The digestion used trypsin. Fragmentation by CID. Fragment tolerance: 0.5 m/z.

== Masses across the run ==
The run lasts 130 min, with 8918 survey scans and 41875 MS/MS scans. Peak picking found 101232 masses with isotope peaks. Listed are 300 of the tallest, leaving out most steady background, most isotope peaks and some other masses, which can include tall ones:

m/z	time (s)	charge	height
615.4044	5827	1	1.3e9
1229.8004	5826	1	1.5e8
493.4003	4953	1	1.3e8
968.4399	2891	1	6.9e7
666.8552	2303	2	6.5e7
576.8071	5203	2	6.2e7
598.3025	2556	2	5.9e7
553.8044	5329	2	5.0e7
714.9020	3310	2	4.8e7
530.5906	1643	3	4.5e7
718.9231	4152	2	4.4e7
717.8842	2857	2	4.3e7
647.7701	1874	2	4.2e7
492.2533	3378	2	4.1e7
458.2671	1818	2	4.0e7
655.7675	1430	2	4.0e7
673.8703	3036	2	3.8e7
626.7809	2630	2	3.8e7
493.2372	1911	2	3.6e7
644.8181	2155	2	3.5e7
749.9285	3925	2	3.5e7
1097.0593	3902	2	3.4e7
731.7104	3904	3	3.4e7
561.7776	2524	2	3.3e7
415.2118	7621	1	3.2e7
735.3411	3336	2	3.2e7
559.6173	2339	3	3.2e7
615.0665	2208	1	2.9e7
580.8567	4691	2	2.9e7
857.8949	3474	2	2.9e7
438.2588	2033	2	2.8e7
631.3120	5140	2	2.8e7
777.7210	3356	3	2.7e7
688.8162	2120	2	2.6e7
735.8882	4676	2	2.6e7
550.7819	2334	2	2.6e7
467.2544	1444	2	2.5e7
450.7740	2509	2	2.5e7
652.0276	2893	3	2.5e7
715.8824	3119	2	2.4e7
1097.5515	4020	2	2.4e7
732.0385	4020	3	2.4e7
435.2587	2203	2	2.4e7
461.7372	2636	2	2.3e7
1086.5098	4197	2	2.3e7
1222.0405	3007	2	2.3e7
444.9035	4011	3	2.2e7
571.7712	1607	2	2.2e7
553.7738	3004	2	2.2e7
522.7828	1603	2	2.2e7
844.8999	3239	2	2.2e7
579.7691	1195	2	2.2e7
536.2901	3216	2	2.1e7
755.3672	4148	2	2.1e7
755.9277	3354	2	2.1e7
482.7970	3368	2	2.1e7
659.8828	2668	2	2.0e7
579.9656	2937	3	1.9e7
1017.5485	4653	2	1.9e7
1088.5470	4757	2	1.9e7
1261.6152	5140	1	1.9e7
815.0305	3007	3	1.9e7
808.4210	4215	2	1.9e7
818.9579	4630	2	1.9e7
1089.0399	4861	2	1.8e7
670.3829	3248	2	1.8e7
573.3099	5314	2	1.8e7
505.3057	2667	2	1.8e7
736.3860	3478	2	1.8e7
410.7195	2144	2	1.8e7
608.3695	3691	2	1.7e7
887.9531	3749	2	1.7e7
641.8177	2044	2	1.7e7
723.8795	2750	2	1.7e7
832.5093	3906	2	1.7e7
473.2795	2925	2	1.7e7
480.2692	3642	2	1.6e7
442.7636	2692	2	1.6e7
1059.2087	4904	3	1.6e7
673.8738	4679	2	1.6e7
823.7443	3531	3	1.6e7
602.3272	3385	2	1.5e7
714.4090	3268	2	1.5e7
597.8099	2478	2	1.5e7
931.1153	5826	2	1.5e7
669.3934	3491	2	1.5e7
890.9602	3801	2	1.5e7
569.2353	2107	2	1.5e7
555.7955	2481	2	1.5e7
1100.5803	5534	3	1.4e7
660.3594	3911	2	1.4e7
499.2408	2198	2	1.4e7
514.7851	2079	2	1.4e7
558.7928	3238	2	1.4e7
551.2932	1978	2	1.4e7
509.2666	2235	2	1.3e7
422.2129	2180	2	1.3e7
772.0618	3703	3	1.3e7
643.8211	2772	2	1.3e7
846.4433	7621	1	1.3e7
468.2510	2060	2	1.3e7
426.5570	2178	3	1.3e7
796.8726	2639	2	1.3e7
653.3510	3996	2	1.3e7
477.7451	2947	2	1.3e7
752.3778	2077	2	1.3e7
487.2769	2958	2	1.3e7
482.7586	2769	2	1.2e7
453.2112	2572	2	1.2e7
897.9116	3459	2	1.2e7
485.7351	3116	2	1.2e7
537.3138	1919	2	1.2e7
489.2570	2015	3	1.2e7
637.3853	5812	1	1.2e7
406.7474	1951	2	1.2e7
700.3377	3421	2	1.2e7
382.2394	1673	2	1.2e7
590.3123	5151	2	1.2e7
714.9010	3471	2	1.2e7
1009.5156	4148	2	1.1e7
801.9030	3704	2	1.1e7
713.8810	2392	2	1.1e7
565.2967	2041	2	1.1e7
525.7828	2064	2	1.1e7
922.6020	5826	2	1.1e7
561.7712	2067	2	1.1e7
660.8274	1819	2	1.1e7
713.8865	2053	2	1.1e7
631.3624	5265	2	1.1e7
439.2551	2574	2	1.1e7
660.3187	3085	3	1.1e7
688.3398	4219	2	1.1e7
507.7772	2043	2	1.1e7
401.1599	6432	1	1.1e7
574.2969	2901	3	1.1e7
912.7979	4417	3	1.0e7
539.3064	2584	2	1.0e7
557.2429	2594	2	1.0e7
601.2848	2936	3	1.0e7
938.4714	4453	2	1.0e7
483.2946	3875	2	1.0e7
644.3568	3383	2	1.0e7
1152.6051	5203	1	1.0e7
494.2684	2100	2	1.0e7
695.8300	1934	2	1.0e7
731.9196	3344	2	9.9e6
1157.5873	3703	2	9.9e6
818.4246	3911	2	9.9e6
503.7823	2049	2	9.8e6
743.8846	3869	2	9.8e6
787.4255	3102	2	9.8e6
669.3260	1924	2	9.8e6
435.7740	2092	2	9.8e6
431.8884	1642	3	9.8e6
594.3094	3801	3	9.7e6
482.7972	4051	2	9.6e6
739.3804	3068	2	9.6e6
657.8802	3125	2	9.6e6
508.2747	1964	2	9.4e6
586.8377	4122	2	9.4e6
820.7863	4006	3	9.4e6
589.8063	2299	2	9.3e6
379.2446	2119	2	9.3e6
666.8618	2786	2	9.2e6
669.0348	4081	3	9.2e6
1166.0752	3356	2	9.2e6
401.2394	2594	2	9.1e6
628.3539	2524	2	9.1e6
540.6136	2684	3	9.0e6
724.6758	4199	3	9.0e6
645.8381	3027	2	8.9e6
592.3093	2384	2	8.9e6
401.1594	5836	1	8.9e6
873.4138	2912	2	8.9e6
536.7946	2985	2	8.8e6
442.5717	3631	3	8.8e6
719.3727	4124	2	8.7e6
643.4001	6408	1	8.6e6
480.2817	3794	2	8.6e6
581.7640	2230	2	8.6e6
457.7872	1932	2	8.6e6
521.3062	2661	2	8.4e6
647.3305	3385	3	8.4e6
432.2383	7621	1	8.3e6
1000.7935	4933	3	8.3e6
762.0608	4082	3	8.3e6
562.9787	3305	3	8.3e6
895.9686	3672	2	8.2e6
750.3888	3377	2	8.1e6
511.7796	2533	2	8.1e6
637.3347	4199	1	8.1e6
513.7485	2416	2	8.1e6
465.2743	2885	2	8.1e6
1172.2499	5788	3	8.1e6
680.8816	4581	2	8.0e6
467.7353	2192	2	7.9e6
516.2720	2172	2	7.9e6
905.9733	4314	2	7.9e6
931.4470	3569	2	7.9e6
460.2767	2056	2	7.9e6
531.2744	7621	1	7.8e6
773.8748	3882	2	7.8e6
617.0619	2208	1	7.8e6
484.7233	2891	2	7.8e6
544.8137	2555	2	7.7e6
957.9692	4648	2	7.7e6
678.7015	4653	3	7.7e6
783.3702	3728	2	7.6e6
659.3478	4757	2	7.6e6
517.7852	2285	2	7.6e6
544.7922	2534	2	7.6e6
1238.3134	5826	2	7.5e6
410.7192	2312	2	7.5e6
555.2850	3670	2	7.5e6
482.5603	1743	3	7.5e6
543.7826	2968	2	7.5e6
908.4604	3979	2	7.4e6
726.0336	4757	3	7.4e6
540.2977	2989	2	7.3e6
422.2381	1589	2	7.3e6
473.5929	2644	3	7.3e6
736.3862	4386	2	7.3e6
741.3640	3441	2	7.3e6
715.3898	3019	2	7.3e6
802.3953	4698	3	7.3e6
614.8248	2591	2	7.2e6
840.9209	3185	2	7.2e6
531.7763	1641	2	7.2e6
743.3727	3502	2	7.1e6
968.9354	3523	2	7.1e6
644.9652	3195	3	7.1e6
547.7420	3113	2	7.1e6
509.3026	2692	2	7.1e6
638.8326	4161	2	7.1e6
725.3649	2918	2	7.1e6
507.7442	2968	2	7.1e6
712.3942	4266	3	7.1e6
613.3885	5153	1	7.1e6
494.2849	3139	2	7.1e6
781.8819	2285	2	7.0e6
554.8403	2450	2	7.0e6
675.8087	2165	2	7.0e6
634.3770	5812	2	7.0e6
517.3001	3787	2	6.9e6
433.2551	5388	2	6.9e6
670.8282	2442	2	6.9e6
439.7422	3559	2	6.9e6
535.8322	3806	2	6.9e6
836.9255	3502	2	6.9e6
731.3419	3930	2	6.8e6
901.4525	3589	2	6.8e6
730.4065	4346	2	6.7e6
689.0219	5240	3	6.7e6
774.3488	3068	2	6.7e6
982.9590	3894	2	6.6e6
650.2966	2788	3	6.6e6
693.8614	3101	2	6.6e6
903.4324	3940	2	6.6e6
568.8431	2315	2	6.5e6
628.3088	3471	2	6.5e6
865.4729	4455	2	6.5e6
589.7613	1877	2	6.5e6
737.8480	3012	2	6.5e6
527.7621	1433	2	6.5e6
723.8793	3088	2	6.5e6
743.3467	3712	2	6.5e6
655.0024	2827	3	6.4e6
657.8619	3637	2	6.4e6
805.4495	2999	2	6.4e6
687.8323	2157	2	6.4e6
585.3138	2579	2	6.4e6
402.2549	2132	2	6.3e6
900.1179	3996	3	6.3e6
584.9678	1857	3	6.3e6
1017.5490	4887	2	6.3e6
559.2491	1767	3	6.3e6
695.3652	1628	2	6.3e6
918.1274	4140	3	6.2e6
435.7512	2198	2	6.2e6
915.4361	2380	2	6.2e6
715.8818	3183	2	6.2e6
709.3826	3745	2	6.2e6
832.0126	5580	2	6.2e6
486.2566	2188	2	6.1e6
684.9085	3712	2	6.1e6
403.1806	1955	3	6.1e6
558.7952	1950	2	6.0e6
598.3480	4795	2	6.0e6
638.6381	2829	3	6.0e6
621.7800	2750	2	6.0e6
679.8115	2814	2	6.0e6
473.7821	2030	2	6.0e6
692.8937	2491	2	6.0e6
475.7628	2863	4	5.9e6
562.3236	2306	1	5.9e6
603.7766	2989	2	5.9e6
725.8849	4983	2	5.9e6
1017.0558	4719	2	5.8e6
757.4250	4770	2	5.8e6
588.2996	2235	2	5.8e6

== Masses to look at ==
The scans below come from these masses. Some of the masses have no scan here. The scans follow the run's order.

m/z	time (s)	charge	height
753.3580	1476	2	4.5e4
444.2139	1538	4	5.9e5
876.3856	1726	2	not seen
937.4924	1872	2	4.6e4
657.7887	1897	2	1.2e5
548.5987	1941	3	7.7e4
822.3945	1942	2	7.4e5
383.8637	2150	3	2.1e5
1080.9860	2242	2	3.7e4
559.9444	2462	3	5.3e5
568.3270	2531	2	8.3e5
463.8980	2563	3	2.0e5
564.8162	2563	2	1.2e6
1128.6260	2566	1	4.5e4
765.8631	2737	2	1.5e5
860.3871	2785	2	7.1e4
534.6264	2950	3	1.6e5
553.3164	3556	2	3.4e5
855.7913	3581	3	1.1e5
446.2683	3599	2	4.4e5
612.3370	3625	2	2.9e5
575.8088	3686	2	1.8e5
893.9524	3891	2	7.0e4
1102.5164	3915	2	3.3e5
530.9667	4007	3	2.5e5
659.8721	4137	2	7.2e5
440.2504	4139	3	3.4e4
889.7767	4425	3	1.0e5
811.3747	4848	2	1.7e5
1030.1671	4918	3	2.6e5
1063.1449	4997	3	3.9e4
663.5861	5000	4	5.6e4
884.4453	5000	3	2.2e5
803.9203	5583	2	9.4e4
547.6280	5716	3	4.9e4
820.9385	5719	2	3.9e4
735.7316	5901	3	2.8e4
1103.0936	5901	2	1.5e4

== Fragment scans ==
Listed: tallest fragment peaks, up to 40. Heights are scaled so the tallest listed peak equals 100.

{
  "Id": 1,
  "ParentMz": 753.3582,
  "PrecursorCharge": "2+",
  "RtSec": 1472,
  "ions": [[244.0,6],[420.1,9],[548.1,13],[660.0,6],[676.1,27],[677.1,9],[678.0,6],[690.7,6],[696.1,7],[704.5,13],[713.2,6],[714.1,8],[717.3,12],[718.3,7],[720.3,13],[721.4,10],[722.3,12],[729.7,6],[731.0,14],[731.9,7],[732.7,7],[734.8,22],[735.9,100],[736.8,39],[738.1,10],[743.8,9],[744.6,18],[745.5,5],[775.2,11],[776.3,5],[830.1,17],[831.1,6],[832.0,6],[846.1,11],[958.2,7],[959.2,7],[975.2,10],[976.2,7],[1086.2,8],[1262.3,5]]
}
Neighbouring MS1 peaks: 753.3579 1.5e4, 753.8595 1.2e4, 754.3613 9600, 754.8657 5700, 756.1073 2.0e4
Fragment annotation:
244.0: b2
420.1: y4
548.1: y5
660.0: b6
676.1: y6
677.1: y6 M+1
696.1: y13 2+
714.1: b7-NH3
731.0: b7
731.9: b7 M+1
775.2: y7
776.3: y7 M+1
830.1: b8
831.1: b8 M+1
846.1: y8
958.2: b9
975.2: y9
976.2: y9 M+1
1086.2: b10
1262.3: y12
Proposed peptides:
* DQASEEAVQQSSVK	secure, 99%

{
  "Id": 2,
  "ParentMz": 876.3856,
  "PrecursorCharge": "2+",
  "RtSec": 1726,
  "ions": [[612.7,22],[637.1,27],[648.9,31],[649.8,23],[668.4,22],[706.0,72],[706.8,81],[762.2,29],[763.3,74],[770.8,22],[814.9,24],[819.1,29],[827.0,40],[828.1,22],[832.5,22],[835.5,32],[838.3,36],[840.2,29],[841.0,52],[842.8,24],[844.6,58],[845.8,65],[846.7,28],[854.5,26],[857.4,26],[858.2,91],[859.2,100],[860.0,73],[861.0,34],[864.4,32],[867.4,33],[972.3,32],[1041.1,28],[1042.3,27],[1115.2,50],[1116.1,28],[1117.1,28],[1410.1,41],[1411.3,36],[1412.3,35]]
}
Fragment annotation:
706.0: y12 2+
763.3: y13 2+
827.0: y14 2+
867.4: precursor-H2O 2+
1115.2: y9
1116.1: y9 M+1
Proposed peptides:
* VQNPVVEM[Oxidation]DGDEM[Oxidation]TR	probable, 90%

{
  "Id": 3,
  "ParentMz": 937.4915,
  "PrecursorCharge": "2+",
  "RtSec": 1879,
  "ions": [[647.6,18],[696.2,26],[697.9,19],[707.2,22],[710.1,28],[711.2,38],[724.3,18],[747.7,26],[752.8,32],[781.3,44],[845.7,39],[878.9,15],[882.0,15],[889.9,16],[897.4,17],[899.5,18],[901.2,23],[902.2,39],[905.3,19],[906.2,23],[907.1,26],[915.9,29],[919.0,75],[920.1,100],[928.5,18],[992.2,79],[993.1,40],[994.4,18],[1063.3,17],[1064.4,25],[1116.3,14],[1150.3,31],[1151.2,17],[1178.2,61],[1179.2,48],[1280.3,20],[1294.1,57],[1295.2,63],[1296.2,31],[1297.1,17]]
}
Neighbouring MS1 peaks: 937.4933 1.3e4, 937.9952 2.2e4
Fragment annotation:
696.2: y8
707.2: b8-NH3
724.3: b8
752.8: y17 2+
781.3: y18 2+
845.7: y19 2+
882.0: b10
928.5: precursor-H2O 2+
992.2: y11
993.1: y11 M+1
1063.3: y12
1150.3: y13
1151.2: y13 M+1
1178.2: b13
1179.2: b13 M+1
Proposed peptides:
* LAQGPGAESAPAQPAAAAAPK	favoured, 65%

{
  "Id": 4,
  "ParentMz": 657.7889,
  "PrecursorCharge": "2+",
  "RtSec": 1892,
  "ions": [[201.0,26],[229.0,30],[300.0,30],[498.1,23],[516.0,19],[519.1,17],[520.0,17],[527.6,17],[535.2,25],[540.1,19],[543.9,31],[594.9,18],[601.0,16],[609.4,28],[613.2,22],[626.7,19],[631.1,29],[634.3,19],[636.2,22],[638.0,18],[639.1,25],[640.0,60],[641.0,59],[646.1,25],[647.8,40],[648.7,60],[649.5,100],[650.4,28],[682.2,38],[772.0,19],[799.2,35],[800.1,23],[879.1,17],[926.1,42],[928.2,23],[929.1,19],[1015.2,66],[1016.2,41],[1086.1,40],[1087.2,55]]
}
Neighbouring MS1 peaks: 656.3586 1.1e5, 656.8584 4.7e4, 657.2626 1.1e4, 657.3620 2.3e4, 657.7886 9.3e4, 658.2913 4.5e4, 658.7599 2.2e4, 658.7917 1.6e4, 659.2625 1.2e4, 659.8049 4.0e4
Fragment annotation:
201.0: a2
229.0: b2
300.0: b3
498.1: y4 or b5-H2O
516.0: b5
543.9: y10 2+
613.2: y5
631.1: b6
648.7: precursor-H2O 2+
799.2: y7
800.1: y7 M+1
928.2: y8
1015.2: y9
1016.2: y9 M+1
1086.1: y10
Proposed peptides:
* DLASEDADSYTK	secure, 99%

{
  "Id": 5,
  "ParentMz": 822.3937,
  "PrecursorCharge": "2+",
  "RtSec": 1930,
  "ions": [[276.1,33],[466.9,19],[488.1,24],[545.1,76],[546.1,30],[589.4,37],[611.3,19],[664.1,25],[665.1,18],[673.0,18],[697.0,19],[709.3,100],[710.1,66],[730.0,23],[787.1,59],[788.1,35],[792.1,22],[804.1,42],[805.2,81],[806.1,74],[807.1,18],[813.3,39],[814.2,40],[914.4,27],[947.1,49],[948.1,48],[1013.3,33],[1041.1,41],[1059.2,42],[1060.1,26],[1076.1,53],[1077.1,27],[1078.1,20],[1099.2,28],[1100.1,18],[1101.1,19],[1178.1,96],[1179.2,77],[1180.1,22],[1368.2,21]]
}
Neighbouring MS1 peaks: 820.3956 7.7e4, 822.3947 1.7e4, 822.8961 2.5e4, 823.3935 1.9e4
Fragment annotation:
276.1: y2
488.1: y4
545.1: y5
546.1: y5 M+1
673.0: y6
697.0: b7
709.3: y14 2+
730.0: y7
787.1: y8
788.1: y8 M+1
813.3: precursor-H2O 2+
914.4: b9
947.1: y9
1076.1: y10
1077.1: y10 M+1
1099.2: b11
1100.1: b11 M+1
1368.2: b14
Proposed peptides:
* IINGGLEC[Carbamidomethyl]GGQGPDTR	secure, 99%

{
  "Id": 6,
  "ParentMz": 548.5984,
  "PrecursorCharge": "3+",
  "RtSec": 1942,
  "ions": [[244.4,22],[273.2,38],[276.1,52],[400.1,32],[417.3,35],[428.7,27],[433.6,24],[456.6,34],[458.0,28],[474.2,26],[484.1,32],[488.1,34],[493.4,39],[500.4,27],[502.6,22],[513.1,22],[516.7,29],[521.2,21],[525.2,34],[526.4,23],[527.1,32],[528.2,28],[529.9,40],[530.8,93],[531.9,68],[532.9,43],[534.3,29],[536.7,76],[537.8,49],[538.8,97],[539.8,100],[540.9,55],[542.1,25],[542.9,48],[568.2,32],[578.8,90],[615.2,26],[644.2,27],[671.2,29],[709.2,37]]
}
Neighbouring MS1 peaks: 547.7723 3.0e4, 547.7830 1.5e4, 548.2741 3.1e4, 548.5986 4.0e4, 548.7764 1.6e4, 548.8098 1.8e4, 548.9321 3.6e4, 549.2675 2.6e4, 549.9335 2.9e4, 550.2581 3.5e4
The same neutral mass as scan 5, at another charge and at about the same time. Shared peaks include that scan's y2, y4 and y14 2+.
Fragment annotation:
276.1: y2
458.0: b9 2+
474.2: y9 2+
488.1: y4
538.8: y10 2+
568.2: b6
578.8: b12 2+
709.2: y14 2+
Proposed peptides:
* IINGGLEC[Carbamidomethyl]GGQGPDTR	favoured, 75%

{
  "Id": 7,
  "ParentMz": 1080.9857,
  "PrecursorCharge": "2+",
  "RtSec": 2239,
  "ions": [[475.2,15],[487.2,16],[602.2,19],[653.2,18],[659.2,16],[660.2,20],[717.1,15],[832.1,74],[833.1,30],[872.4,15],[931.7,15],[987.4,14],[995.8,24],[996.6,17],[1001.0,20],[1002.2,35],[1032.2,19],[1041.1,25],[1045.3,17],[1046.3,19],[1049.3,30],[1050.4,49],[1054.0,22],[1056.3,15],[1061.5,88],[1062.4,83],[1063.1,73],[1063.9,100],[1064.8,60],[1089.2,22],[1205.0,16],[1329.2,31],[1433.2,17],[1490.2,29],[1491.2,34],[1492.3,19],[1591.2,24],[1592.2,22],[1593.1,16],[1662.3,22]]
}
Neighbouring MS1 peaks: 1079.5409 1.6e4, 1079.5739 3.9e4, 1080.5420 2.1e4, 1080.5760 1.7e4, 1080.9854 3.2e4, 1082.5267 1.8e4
Fragment annotation:
487.2: y4
602.2: y5
653.2: b7-H2O
660.2: y12 2+
717.1: y6
832.1: y7
833.1: y7 M+1
931.7: y18 2+
995.8: y19 2+
1002.2: y9
1089.2: y10
1329.2: b14
1433.2: y13
1490.2: y14
1491.2: y14 M+1
1662.3: y16
Proposed peptides:
* VAQAEATGNDDSGIDDDLQAR	secure, 99%

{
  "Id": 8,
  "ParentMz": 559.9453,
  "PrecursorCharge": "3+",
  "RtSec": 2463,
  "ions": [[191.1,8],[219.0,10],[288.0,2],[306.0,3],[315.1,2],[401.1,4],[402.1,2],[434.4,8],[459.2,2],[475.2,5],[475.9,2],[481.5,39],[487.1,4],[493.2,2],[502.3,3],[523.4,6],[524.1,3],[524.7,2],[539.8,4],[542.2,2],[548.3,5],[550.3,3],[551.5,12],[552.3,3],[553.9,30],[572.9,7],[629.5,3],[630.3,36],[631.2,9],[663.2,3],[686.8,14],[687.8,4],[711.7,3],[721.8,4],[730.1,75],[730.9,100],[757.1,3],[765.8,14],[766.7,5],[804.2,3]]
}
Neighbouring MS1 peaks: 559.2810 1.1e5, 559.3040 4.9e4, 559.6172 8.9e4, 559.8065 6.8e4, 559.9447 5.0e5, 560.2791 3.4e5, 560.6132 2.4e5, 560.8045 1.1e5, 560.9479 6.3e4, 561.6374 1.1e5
Fragment annotation:
191.1: a2
219.0: b2
306.0: b3
481.5: y12-H2O 3+
553.9: precursor-H2O 3+
630.3: y10 2+
686.8: y11 2+
730.1: y12 2+
765.8: y13 2+
Proposed peptides:
* FASINVENVEEN[Deamidated]RR	favoured, 80%
* FASINVEN[Deamidated]VEENRR	outside chance, 5%
* FASIN[Deamidated]VENVEENRR	outside chance, 5%
Same sequence; the site is what is uncertain.

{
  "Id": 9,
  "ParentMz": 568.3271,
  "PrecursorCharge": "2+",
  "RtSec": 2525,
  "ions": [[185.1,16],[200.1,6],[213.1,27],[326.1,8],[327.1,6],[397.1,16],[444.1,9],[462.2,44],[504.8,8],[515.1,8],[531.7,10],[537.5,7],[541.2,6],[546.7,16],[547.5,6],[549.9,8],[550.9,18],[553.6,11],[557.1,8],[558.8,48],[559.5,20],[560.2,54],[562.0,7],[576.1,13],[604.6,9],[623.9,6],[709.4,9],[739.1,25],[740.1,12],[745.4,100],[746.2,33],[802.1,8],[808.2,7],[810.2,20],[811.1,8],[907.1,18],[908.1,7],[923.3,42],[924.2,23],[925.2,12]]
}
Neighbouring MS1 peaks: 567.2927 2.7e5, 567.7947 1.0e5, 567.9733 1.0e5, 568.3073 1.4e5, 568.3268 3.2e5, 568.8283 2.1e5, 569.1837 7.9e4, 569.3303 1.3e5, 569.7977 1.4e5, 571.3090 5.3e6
Fragment annotation:
185.1: a2
213.1: b2
326.1: b3
397.1: b4
444.1: y4-H2O
462.2: y4 or y8 2+
560.2: b5
576.1: y5
739.1: y6
740.1: y6 M+1
810.2: y7
811.1: y7 M+1
923.3: y8
924.2: y8 M+1
Proposed peptides:
* LVLAYNTVSR	secure, 99%

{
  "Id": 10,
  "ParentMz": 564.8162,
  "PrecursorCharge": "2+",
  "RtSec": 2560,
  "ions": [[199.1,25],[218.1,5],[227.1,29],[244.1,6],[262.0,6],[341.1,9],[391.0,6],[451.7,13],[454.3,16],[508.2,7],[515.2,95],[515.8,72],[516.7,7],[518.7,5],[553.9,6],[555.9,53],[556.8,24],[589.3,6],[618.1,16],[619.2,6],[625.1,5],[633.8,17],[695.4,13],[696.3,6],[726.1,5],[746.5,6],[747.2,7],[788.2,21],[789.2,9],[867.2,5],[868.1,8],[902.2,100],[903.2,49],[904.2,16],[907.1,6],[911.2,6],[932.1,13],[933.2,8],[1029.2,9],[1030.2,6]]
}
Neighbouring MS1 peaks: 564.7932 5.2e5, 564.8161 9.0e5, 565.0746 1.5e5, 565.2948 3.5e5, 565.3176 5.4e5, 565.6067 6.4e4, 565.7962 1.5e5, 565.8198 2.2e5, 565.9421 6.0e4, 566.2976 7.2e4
Fragment annotation:
199.1: a2
227.1: b2
244.1: y2-H2O
262.0: y2
341.1: b3
391.0: y3
451.7: y8 2+
508.2: y9 2+
555.9: precursor-H2O 2+
618.1: y5
619.2: y5 M+1
625.1: b6
788.2: y7
789.2: y7 M+1
867.2: b8
902.2: y8
903.2: y8 M+1
Proposed peptides:
* IINGLNLEDK	secure, 99%

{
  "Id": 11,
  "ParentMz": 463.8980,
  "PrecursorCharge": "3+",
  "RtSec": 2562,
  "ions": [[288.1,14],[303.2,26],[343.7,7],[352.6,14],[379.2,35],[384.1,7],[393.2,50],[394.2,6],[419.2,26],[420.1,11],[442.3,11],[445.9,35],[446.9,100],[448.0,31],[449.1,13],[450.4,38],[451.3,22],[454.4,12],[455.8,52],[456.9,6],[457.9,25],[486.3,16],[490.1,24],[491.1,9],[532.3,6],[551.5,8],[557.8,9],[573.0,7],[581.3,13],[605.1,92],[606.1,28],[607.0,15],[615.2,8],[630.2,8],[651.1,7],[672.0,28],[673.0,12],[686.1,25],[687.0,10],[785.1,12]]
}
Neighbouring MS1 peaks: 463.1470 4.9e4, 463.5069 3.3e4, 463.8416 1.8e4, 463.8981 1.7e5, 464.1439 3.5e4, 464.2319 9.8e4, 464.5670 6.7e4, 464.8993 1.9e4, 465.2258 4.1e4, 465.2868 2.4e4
Fragment annotation:
288.1: y2
303.2: y5 2+
352.6: y6 2+
384.1: b7-H2O 2+
393.2: b7 2+
419.2: y3
445.9: y8 2+
450.4: b8 2+
457.9: precursor-H2O 3+
486.3: b9 2+
490.1: y4
491.1: y4 M+1
551.5: b10 2+
581.3: y10 2+
605.1: y5
606.1: y5 M+1
615.2: b5
686.1: b6
687.0: b6 M+1
785.1: b7
Proposed peptides:
* IDRDDAVDAMLR	secure, 99%

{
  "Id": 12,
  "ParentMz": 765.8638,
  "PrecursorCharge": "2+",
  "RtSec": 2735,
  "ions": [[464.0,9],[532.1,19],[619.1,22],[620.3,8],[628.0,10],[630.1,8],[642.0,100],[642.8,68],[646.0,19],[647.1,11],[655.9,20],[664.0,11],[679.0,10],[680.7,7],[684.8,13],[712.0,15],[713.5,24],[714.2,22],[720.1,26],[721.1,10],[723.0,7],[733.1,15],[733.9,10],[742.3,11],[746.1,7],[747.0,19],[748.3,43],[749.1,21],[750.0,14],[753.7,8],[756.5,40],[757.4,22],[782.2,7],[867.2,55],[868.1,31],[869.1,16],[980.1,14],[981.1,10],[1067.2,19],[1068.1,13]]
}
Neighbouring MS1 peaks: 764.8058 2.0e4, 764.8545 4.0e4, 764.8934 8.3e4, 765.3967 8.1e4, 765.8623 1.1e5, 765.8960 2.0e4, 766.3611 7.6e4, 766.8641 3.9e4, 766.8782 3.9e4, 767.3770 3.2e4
Fragment annotation:
464.0: b5
532.1: y6
619.1: y7
646.0: b7-H2O
655.9: y14 2+
664.0: b7
720.1: y8
721.1: y8 M+1
756.5: precursor-H2O 2+
867.2: y9
868.1: y9 M+1
980.1: y10
981.1: y10 M+1
1067.2: y11
1068.1: y11 M+1
Proposed peptides:
* YGN[Deamidated]GASIFTSSGAAAR	probable, 85%

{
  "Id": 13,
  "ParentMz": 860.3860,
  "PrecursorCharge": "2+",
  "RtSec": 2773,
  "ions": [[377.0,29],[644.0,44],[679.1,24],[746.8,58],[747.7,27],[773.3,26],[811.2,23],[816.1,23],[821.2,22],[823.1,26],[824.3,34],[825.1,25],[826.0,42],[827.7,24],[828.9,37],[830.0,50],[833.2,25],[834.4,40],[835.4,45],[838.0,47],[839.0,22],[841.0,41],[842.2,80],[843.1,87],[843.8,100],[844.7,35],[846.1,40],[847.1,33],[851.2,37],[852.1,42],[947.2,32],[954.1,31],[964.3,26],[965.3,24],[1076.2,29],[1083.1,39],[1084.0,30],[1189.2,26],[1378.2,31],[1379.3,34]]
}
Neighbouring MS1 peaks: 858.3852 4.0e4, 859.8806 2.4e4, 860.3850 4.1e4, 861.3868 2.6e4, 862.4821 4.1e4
Against scan 2, the neutral mass is about 32.00 Da lighter. Moved by the same mass, divided by the ion's charge: that scan's y9 to 1083.1, y13 2+ to 746.8, y14 2+ to 811.2.
Fragment annotation:
746.8: y13 2+
811.2: y14 2+
823.1: y7
851.2: precursor-H2O 2+
954.1: y8
1083.1: y9
1084.0: y9 M+1
1378.2: y12
1379.3: y12 M+1
Proposed peptides:
* VQNPVVEMDGDEMTR	probable, 90%

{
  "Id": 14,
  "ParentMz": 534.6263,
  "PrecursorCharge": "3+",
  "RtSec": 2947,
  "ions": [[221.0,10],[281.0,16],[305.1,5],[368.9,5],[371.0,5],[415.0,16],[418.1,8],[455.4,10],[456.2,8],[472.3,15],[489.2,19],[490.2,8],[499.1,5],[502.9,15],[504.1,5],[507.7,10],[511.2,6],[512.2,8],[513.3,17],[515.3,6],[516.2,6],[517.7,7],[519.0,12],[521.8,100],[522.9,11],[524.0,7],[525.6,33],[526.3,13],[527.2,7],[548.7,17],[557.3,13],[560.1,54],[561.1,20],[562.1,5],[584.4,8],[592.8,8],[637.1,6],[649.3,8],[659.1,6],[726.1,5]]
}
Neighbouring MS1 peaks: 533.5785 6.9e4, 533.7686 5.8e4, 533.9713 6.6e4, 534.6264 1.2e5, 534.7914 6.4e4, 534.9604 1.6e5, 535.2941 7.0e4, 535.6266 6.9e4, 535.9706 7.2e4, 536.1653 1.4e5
Fragment annotation:
305.1: y3
415.0: b7 2+
418.1: y4
472.3: b8 2+
489.2: y5
490.2: y5 M+1
521.8: b9 2+
557.3: b10 2+
560.1: y6
561.1: y6 M+1
592.8: b11 2+
649.3: b12 2+
Proposed peptides:
* FRLPEDANVAAISAK	probable, 90%

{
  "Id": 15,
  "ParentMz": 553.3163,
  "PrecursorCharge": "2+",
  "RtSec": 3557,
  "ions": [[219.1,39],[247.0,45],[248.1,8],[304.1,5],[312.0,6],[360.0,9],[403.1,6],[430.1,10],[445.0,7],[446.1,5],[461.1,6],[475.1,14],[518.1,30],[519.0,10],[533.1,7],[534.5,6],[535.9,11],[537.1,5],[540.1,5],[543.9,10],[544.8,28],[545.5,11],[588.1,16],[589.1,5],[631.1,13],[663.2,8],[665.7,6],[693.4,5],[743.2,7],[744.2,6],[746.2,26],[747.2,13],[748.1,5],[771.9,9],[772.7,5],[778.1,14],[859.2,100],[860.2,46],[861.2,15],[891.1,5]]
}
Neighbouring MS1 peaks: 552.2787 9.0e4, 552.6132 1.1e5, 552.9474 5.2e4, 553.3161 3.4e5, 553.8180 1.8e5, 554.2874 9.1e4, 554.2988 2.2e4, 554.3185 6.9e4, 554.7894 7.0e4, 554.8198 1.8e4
Fragment annotation:
219.1: a2
247.0: b2
360.0: b3
430.1: y8 2+
461.1: y4
475.1: b4
631.1: y6
746.2: y7
747.2: y7 M+1
859.2: y8
860.2: y8 M+1
Proposed peptides:
* FVIDVANSIK	probable, 90%

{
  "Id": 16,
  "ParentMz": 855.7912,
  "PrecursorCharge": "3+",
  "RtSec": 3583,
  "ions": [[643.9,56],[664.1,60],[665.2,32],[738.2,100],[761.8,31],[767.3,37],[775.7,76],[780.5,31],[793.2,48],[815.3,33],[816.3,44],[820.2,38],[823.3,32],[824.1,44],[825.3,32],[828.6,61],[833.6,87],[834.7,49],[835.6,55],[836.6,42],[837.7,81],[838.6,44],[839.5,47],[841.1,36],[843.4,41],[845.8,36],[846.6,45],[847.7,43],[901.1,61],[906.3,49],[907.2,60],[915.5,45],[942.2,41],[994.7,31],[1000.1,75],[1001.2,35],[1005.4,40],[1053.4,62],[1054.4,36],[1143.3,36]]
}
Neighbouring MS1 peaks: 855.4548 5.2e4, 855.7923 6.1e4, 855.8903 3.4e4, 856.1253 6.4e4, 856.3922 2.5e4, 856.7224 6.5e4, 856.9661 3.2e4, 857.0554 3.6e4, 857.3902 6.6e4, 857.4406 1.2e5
Fragment annotation:
643.9: y12 2+
664.1: y6
665.2: y6 M+1
780.5: b15 2+
793.2: y7
906.3: y8
1005.4: y9
1053.4: y20 2+
Proposed peptides:
* ESNKPYGAIC[Carbamidomethyl]ASPALVLEPHGLLK isolated at M+1	probable, 90%

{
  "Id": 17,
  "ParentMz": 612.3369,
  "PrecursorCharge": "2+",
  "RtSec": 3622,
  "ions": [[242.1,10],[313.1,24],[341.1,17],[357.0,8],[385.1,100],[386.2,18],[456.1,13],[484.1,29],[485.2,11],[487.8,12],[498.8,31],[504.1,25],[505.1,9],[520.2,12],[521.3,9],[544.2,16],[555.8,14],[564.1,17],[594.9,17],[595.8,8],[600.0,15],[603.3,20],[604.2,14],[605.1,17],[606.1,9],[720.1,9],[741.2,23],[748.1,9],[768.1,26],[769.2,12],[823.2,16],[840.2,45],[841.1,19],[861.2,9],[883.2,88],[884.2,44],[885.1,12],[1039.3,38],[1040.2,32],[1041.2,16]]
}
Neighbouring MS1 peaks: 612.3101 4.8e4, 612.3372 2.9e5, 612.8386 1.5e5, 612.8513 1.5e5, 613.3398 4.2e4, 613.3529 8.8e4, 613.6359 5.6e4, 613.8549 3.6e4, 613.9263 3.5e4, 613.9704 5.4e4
Fragment annotation:
242.1: b3
313.1: a4
341.1: b4
385.1: y6 2+
456.1: b5
504.1: y4
505.1: y4 M+1
520.2: y9 2+
555.8: y10 2+
603.3: precursor-H2O 2+
605.1: y5
720.1: b7
768.1: y6
769.2: y6 M+1
883.2: y7
884.2: y7 M+1
1039.3: y9
Proposed peptides:
* IAGVDYTPFLK	secure, 99%

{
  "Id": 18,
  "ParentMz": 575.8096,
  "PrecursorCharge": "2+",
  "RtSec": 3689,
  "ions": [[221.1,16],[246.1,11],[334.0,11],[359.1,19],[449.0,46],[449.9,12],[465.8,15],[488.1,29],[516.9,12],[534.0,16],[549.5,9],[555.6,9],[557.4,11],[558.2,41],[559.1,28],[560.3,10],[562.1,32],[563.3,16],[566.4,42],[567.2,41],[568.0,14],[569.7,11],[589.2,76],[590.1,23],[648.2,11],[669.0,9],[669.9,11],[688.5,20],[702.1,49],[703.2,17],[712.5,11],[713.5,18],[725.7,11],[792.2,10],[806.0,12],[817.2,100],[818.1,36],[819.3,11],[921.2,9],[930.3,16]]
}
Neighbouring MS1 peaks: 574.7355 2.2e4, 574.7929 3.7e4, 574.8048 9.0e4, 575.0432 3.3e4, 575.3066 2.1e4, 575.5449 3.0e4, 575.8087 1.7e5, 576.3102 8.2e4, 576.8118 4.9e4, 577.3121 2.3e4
Fragment annotation:
221.1: b2
246.1: y2
334.0: b3
359.1: y3
449.0: b4
449.9: b4 M+1
465.8: y8 2+
488.1: y4
562.1: b5
563.3: b5 M+1
566.4: precursor-H2O 2+
589.2: y5
590.1: y5 M+1
702.1: y6
703.2: y6 M+1
792.2: b7
817.2: y7
818.1: y7 M+1
930.3: y8
Proposed peptides:
* YGIDLTELAR	secure, 99%

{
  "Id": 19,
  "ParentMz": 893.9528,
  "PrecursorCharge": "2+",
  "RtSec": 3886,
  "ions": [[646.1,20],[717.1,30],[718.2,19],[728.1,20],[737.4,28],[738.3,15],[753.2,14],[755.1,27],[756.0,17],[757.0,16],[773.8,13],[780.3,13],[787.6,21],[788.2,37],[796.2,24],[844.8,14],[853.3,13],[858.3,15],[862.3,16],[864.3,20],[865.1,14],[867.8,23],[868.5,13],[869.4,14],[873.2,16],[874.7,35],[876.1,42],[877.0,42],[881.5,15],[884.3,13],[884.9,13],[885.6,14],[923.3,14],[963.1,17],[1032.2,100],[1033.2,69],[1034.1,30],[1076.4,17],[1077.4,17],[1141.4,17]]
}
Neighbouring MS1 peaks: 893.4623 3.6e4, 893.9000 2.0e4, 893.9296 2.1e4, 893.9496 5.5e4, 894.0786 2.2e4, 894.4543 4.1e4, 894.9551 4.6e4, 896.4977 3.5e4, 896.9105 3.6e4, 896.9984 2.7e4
Fragment annotation:
646.1: y5
717.1: y6
755.1: b7
756.0: b7 M+1
788.2: y14 2+
864.3: y7
865.1: y7 M+1
884.9: precursor-H2O 2+
923.3: b9
1032.2: y9
1033.2: y9 M+1
1141.4: b11
Proposed peptides:
* VLGQEDLPAFALQDDR	probable, 90%

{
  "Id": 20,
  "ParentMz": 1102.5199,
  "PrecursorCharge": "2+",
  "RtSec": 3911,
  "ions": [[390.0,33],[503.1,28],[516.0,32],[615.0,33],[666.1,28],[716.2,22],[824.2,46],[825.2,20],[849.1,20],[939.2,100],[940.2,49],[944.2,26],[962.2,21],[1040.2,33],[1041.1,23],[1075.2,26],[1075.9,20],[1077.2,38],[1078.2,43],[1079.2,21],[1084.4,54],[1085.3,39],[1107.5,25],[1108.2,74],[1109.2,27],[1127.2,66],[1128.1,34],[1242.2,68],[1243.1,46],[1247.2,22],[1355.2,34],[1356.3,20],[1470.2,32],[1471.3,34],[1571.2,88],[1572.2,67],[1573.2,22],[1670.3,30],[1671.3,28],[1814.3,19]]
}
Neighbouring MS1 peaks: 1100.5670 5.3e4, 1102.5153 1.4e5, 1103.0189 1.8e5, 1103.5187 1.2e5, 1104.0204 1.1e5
Fragment annotation:
390.0: y3
503.1: y4
516.0: b5-H2O
615.0: b6-H2O
666.1: y5
716.2: b7-H2O
824.2: y7
825.2: y7 M+1
849.1: b8
939.2: y8
940.2: y8 M+1
944.2: b9-H2O
962.2: b9
1040.2: y9
1041.1: y9 M+1
1077.2: b10
1127.2: y10
1128.1: y10 M+1
1242.2: y11
1243.1: y11 M+1
1247.2: b12-H2O
1355.2: y12
1356.3: y12 M+1
1470.2: y13
1471.3: y13 M+1
1670.3: y15
1671.3: y15 M+1
Proposed peptides:
* EGSLFVTDLDSTN[Deamidated]GTYINEK	probable, 95%

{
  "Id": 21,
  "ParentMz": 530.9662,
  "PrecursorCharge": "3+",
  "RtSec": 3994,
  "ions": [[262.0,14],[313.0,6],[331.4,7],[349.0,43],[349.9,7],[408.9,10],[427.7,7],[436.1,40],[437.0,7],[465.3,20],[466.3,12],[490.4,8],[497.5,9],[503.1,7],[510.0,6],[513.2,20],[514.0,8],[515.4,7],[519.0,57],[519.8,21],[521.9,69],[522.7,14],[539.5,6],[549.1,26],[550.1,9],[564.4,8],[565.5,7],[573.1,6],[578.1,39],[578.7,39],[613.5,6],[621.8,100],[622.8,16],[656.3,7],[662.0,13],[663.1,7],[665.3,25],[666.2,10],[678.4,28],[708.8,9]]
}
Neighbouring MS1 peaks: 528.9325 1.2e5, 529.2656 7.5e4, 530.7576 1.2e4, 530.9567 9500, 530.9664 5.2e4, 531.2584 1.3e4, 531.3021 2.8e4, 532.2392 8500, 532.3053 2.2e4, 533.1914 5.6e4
Fragment annotation:
262.0: y2
313.0: b3-H2O
349.0: y3
408.9: b8 2+
436.1: y4
437.0: y4 M+1
465.3: b9 2+
513.2: b10-NH3 2+ or b10-H2O 2+
521.9: b10 2+
549.1: y5
550.1: y5 M+1
578.7: b11 2+
621.8: b12 2+
656.3: b13-H2O 2+
665.3: b13 2+ or y13-H2O 2+
708.8: b14 2+
Proposed peptides:
* DKSGPFLAIIISSSR	secure, 99%

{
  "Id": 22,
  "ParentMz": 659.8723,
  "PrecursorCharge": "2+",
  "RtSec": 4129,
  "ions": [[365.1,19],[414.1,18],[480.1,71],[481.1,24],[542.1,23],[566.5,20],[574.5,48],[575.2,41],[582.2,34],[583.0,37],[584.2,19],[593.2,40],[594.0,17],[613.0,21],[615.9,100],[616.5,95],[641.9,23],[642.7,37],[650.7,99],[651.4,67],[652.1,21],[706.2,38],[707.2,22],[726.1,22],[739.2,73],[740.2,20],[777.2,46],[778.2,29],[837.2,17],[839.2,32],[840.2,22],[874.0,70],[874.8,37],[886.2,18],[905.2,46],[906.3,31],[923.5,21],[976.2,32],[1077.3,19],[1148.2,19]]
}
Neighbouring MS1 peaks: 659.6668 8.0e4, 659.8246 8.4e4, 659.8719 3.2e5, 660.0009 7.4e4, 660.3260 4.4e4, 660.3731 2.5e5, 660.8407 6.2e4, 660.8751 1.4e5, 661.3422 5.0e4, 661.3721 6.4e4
Fragment annotation:
365.1: y3
414.1: b5
480.1: y4
481.1: y4 M+1
542.1: b6
593.2: y5
594.0: y5 M+1
613.0: b7
650.7: precursor-H2O 2+
706.2: y6
707.2: y6 M+1
726.1: b8
777.2: y7
778.2: y7 M+1
839.2: b9
840.2: b9 M+1
905.2: y8
906.3: y8 M+1
976.2: y9
1077.3: y10
1148.2: y11
Proposed peptides:
* VAATAQALLDAFK	secure, 99%

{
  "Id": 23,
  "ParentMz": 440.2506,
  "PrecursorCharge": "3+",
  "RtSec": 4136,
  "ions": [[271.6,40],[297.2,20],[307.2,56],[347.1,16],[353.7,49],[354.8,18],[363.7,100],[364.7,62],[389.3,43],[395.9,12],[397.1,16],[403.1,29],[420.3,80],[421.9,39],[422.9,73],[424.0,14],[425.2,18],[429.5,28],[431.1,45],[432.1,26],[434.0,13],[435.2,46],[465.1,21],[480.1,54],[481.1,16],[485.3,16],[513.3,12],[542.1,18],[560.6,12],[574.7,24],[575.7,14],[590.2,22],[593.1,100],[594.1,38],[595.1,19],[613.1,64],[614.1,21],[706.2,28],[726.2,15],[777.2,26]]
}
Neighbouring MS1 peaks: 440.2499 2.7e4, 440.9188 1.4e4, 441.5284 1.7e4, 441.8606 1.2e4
Same neutral mass as scan 22, at another charge and at about the same time. Shared peaks include that scan's b6, b7, b8, y4, y5, y6 and y7.
Fragment annotation:
271.6: b6 2+
307.2: b7 2+
353.7: y6 2+
363.7: b8 2+
389.3: y7 2+
395.9: b5-H2O
420.3: b9 2+
434.0: precursor-H2O 3+
480.1: y4
481.1: y4 M+1
513.3: b11 2+
542.1: b6
574.7: y11 2+
593.1: y5
594.1: y5 M+1
613.1: b7
614.1: b7 M+1
706.2: y6
726.2: b8
777.2: y7
Proposed peptides:
* VAATAQALLDAFK	secure, 99%

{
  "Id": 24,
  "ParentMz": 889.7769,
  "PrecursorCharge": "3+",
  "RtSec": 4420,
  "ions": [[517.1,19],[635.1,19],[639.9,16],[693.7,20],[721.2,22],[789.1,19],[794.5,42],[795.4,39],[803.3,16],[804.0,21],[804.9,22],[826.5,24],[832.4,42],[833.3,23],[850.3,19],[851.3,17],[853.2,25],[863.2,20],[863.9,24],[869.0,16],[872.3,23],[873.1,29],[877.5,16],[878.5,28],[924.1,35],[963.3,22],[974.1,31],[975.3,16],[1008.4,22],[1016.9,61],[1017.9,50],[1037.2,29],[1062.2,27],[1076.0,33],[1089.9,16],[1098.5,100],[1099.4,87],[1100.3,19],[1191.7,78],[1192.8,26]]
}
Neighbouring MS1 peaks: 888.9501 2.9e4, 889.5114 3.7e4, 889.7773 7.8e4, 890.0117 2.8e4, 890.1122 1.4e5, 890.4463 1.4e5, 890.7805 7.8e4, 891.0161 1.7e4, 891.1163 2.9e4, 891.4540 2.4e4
Fragment annotation:
517.1: y5
635.1: b5
693.7: y13 2+
721.2: y7
794.5: y20 3+ or b13-H2O 2+
803.3: b13 2+ or b6-H2O
832.4: y21 3+
853.2: b14 2+
924.1: y17 2+
963.3: y9
974.1: b16 2+
1016.9: y18 2+
1062.2: y10
1076.0: b18 2+
1098.5: y19 2+
1191.7: y20 2+
Proposed peptides:
* TALWYWM[Oxidation]TNVHSVVNQGFGATIR	probable, 90%

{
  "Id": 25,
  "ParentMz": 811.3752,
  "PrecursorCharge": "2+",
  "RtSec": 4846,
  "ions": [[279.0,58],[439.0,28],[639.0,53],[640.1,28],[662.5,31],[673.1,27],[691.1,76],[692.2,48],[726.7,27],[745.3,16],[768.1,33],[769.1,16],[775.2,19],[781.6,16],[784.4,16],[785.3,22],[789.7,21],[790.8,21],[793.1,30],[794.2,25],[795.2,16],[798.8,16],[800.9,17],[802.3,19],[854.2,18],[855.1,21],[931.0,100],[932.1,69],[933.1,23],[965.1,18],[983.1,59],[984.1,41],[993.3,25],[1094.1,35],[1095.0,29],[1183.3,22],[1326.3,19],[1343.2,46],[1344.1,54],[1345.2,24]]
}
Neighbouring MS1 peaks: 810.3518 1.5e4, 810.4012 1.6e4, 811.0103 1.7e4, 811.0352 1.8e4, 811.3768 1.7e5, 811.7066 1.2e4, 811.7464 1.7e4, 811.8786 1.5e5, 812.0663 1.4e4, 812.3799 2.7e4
Fragment annotation:
279.0: y2
439.0: y3
639.0: y5
640.1: y5 M+1
673.1: b6-H2O
691.1: b6
768.1: y6
769.1: y6 M+1
802.3: precursor-H2O 2+
854.2: b7
931.0: y7
932.1: y7 M+1
965.1: b8-H2O
983.1: b8
984.1: b8 M+1
1094.1: y8
1095.0: y8 M+1
1183.3: b10
1343.2: b11
Proposed peptides:
* VSLDLYYESLC[Carbamidomethyl]PY	secure, 99%

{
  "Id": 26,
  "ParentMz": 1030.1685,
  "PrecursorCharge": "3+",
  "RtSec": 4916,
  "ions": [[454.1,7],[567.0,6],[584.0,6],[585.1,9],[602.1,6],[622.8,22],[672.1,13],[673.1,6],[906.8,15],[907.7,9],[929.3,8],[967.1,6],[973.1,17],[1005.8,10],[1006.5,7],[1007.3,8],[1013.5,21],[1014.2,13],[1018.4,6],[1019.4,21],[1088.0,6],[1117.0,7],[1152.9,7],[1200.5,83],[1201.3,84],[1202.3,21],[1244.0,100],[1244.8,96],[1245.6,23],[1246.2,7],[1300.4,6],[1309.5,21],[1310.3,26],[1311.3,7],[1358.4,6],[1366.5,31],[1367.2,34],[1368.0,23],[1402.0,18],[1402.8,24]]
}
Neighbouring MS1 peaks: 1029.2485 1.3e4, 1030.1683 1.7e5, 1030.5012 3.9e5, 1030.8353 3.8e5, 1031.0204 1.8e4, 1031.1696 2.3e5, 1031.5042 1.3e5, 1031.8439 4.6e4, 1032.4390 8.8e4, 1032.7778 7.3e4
Fragment annotation:
454.1: b5-NH3
973.1: y26 3+
1005.8: y18 2+
1088.0: y19 2+
1200.5: y21 2+
1244.0: y22 2+
1309.5: y23 2+
1366.5: y24 2+
1402.0: y25 2+
Proposed peptides:
* ATIANMSPEYGATMGFFPVDHVTLDYLK	probable, 90%

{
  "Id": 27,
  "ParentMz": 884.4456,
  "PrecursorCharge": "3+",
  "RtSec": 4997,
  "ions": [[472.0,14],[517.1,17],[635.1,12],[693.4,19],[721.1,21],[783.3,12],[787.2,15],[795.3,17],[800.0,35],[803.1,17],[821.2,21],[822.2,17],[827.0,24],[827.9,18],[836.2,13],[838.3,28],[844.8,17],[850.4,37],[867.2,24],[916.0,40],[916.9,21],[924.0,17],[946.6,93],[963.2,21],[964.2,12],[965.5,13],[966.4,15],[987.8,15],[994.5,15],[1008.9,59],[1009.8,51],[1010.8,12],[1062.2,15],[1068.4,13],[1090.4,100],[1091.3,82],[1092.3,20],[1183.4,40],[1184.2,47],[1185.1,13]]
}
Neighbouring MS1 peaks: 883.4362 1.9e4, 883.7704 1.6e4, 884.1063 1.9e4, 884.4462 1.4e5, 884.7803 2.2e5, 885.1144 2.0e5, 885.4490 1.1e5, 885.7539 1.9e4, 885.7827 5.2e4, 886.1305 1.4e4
Compared with scan 24, the neutral mass is about 15.99 Da lighter. The peaks in common include that scan's b5, y5, y7, y9 and y10. Shifted by that mass, divided by the ion's charge: that scan's b14 2+ to 844.8, b16 2+ to 966.4, b18 2+ to 1068.4, y17 2+ to 916.0, y18 2+ to 1008.9.
Fragment annotation:
472.0: b4
517.1: y5
635.1: b5
693.4: y13 2+ or b11-H2O 2+
721.1: y7
795.3: b13 2+
800.0: y15 2+
803.1: b6-H2O
821.2: b6
827.0: y21 3+
844.8: b14 2+
850.4: y16 2+
916.0: y17 2+
963.2: y9
964.2: y9 M+1
966.4: b16 2+
994.5: b17 2+
1008.9: y18 2+
1062.2: y10
1068.4: b18 2+
1090.4: y19 2+
1183.4: y20 2+
Proposed peptides:
* TALWYWMTNVHSVVNQGFGATIR	secure, 99%

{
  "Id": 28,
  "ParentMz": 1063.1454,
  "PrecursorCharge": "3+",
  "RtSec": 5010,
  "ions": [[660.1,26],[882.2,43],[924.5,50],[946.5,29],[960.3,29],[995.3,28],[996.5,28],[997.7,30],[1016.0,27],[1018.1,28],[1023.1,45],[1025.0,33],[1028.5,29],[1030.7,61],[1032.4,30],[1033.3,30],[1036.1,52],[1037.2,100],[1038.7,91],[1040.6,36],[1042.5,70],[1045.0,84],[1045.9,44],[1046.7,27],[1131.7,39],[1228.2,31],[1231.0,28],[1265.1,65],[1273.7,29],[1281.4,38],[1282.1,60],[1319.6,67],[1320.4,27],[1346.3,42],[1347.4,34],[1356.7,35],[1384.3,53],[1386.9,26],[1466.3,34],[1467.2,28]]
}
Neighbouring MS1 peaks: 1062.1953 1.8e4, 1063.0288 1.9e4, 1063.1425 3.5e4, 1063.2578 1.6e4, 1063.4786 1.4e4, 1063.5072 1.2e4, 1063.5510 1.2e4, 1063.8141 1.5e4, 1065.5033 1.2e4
Fragment annotation:
946.5: y25 3+ or a9
995.3: y8
1038.7: b19 2+
1231.0: y21 2+
1281.4: y22 2+
1319.6: b24 2+
Proposed peptides:
* YADAGFTTFDM[Oxidation]ADHYGPAEDLYGIFINR isolated at M+1	uncertain, 60%

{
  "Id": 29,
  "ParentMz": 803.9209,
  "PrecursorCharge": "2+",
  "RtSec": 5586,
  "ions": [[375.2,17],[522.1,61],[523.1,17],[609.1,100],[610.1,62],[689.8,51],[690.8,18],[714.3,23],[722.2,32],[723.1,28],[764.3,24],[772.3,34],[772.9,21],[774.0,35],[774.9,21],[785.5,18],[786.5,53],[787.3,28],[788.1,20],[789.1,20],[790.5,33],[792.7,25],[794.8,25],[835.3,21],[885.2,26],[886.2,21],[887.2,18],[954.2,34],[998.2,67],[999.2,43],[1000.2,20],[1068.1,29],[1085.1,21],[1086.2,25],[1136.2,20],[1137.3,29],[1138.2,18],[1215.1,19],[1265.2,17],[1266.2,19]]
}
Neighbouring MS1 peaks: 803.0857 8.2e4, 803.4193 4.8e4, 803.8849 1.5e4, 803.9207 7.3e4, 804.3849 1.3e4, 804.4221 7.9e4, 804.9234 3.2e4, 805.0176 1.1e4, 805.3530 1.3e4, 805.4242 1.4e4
Fragment annotation:
375.2: y3
522.1: y4
523.1: y4 M+1
609.1: y5
689.8: y12 2+
722.2: y6
772.3: b7
794.8: precursor-H2O 2+
835.3: y7
885.2: b8
998.2: b9
999.2: b9 M+1
Proposed peptides:
* DLLQ[Deamidated]GDELLSFLSR	probable, 95%

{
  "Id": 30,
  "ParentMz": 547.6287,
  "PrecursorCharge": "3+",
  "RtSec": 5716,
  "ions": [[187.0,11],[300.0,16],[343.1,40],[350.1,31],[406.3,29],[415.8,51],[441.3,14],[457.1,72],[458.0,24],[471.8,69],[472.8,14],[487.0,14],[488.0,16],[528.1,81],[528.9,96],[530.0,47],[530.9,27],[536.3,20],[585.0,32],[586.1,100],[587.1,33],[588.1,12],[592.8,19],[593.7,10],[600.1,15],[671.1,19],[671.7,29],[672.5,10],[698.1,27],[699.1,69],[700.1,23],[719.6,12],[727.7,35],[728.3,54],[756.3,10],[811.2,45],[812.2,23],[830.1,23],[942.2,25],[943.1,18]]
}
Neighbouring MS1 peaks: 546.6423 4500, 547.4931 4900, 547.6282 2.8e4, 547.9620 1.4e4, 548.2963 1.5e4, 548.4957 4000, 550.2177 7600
Fragment annotation:
187.0: b2
343.1: y3
350.1: y6 2+ or b7 2+
415.8: y7 2+
457.1: y4
471.8: b9 2+ or y8 2+
528.1: b10 2+
528.9: y9 2+
585.0: b6
586.1: y5
587.1: y5 M+1
592.8: b11 2+
698.1: b7
699.1: y6
700.1: y6 M+1
728.3: y13 2+
811.2: b8
812.2: b8 M+1
830.1: y7
942.2: b9
943.1: b9 M+1
Proposed peptides:
* DAVEAVLLMIENPAR	probable, 85%
* DAIDAVLLMIENPAR	outside chance, 5%
More than one peptide fits the precursor and some of the fragments.

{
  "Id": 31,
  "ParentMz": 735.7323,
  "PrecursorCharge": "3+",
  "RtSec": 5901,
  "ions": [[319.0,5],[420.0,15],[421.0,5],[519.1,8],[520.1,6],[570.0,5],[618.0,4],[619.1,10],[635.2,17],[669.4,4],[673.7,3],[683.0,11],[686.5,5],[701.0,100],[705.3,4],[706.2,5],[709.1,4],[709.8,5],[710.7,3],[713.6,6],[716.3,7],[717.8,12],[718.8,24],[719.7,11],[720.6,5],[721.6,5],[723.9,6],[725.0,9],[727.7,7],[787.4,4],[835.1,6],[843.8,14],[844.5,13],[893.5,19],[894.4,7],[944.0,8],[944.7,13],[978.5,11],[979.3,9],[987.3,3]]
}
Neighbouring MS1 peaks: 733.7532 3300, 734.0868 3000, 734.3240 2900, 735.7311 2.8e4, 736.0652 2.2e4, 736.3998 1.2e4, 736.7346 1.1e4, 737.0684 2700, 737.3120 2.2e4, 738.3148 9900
Fragment annotation:
319.0: y3
420.0: y4
421.0: y4 M+1
519.1: y5
686.5: b12 2+
787.4: b14 2+
835.1: b15-H2O 2+
843.8: b15 2+
893.5: b16 2+
944.0: b17 2+
978.5: b18-H2O 2+
Proposed peptides:
* LYDLLLQNVADLSDLVTSGR	probable, 90%

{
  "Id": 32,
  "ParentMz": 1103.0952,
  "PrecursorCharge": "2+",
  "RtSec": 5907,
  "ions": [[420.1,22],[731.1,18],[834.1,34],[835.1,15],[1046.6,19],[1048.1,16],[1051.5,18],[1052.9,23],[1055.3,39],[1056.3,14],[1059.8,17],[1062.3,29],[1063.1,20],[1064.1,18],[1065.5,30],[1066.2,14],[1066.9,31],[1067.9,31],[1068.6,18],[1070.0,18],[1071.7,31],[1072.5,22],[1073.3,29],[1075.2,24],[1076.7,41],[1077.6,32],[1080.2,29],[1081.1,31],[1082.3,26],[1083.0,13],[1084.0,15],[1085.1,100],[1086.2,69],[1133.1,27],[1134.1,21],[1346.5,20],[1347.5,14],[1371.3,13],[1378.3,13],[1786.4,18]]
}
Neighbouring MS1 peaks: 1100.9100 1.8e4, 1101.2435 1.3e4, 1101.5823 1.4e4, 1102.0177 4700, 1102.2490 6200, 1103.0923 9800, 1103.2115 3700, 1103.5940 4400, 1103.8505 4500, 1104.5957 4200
Fragment annotation:
731.1: b6
834.1: y8
835.1: y8 M+1
1046.6: y19 2+
1055.3: b9-NH3
1056.3: b9-NH3 M+1
1062.3: y10
1063.1: y10 M+1
1072.5: b9
1133.1: y11
1134.1: y11 M+1
1346.5: y13
1347.5: y13 M+1
1371.3: b12
Proposed peptides:
* LYDLLLQNVADLSDLISSGR	outside chance, 35%
* LYDLLLQNVADLSDLVTSGR	outside chance, 15%
More than one peptide fits the precursor and some of the fragments.

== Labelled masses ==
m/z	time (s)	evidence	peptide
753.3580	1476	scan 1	DQASEEAVQQSSVK
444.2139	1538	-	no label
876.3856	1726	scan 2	VQNPVVEM[Oxidation]DGDEM[Oxidation]TR
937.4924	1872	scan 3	LAQGPGAESAPAQPAAAAAPK (uncertain)
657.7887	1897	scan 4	DLASEDADSYTK
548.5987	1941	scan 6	IINGGLEC[Carbamidomethyl]GGQGPDTR (uncertain)
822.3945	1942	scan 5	IINGGLEC[Carbamidomethyl]GGQGPDTR
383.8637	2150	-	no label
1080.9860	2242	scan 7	VAQAEATGNDDSGIDDDLQAR
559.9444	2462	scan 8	FASINVENVEEN[Deamidated]RR (site uncertain)
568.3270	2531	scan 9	LVLAYNTVSR
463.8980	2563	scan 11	IDRDDAVDAMLR
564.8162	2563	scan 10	IINGLNLEDK
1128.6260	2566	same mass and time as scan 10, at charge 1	IINGLNLEDK
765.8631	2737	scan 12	YGN[Deamidated]GASIFTSSGAAAR
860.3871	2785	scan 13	VQNPVVEMDGDEMTR
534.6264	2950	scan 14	FRLPEDANVAAISAK
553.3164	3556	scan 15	FVIDVANSIK
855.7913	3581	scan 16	ESNKPYGAIC[Carbamidomethyl]ASPALVLEPHGLLK isolated at M+1
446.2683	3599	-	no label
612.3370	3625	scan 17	IAGVDYTPFLK
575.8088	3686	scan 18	YGIDLTELAR
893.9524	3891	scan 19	VLGQEDLPAFALQDDR
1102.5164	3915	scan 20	EGSLFVTDLDSTN[Deamidated]GTYINEK
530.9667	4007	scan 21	DKSGPFLAIIISSSR
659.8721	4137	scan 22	VAATAQALLDAFK
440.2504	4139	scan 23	VAATAQALLDAFK
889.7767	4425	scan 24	TALWYWM[Oxidation]TNVHSVVNQGFGATIR
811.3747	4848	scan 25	VSLDLYYESLC[Carbamidomethyl]PY
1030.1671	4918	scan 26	ATIANMSPEYGATMGFFPVDHVTLDYLK
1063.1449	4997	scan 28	YADAGFTTFDM[Oxidation]ADHYGPAEDLYGIFINR isolated at M+1 (uncertain)
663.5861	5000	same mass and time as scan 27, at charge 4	TALWYWMTNVHSVVNQGFGATIR
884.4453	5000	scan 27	TALWYWMTNVHSVVNQGFGATIR
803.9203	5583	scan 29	DLLQ[Deamidated]GDELLSFLSR
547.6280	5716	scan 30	DAVEAVLLMIENPAR
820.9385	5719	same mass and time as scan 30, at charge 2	DAVEAVLLMIENPAR
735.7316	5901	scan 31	LYDLLLQNVADLSDLVTSGR
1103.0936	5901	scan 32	LYDLLLQNVADLSDLISSGR (only a guess)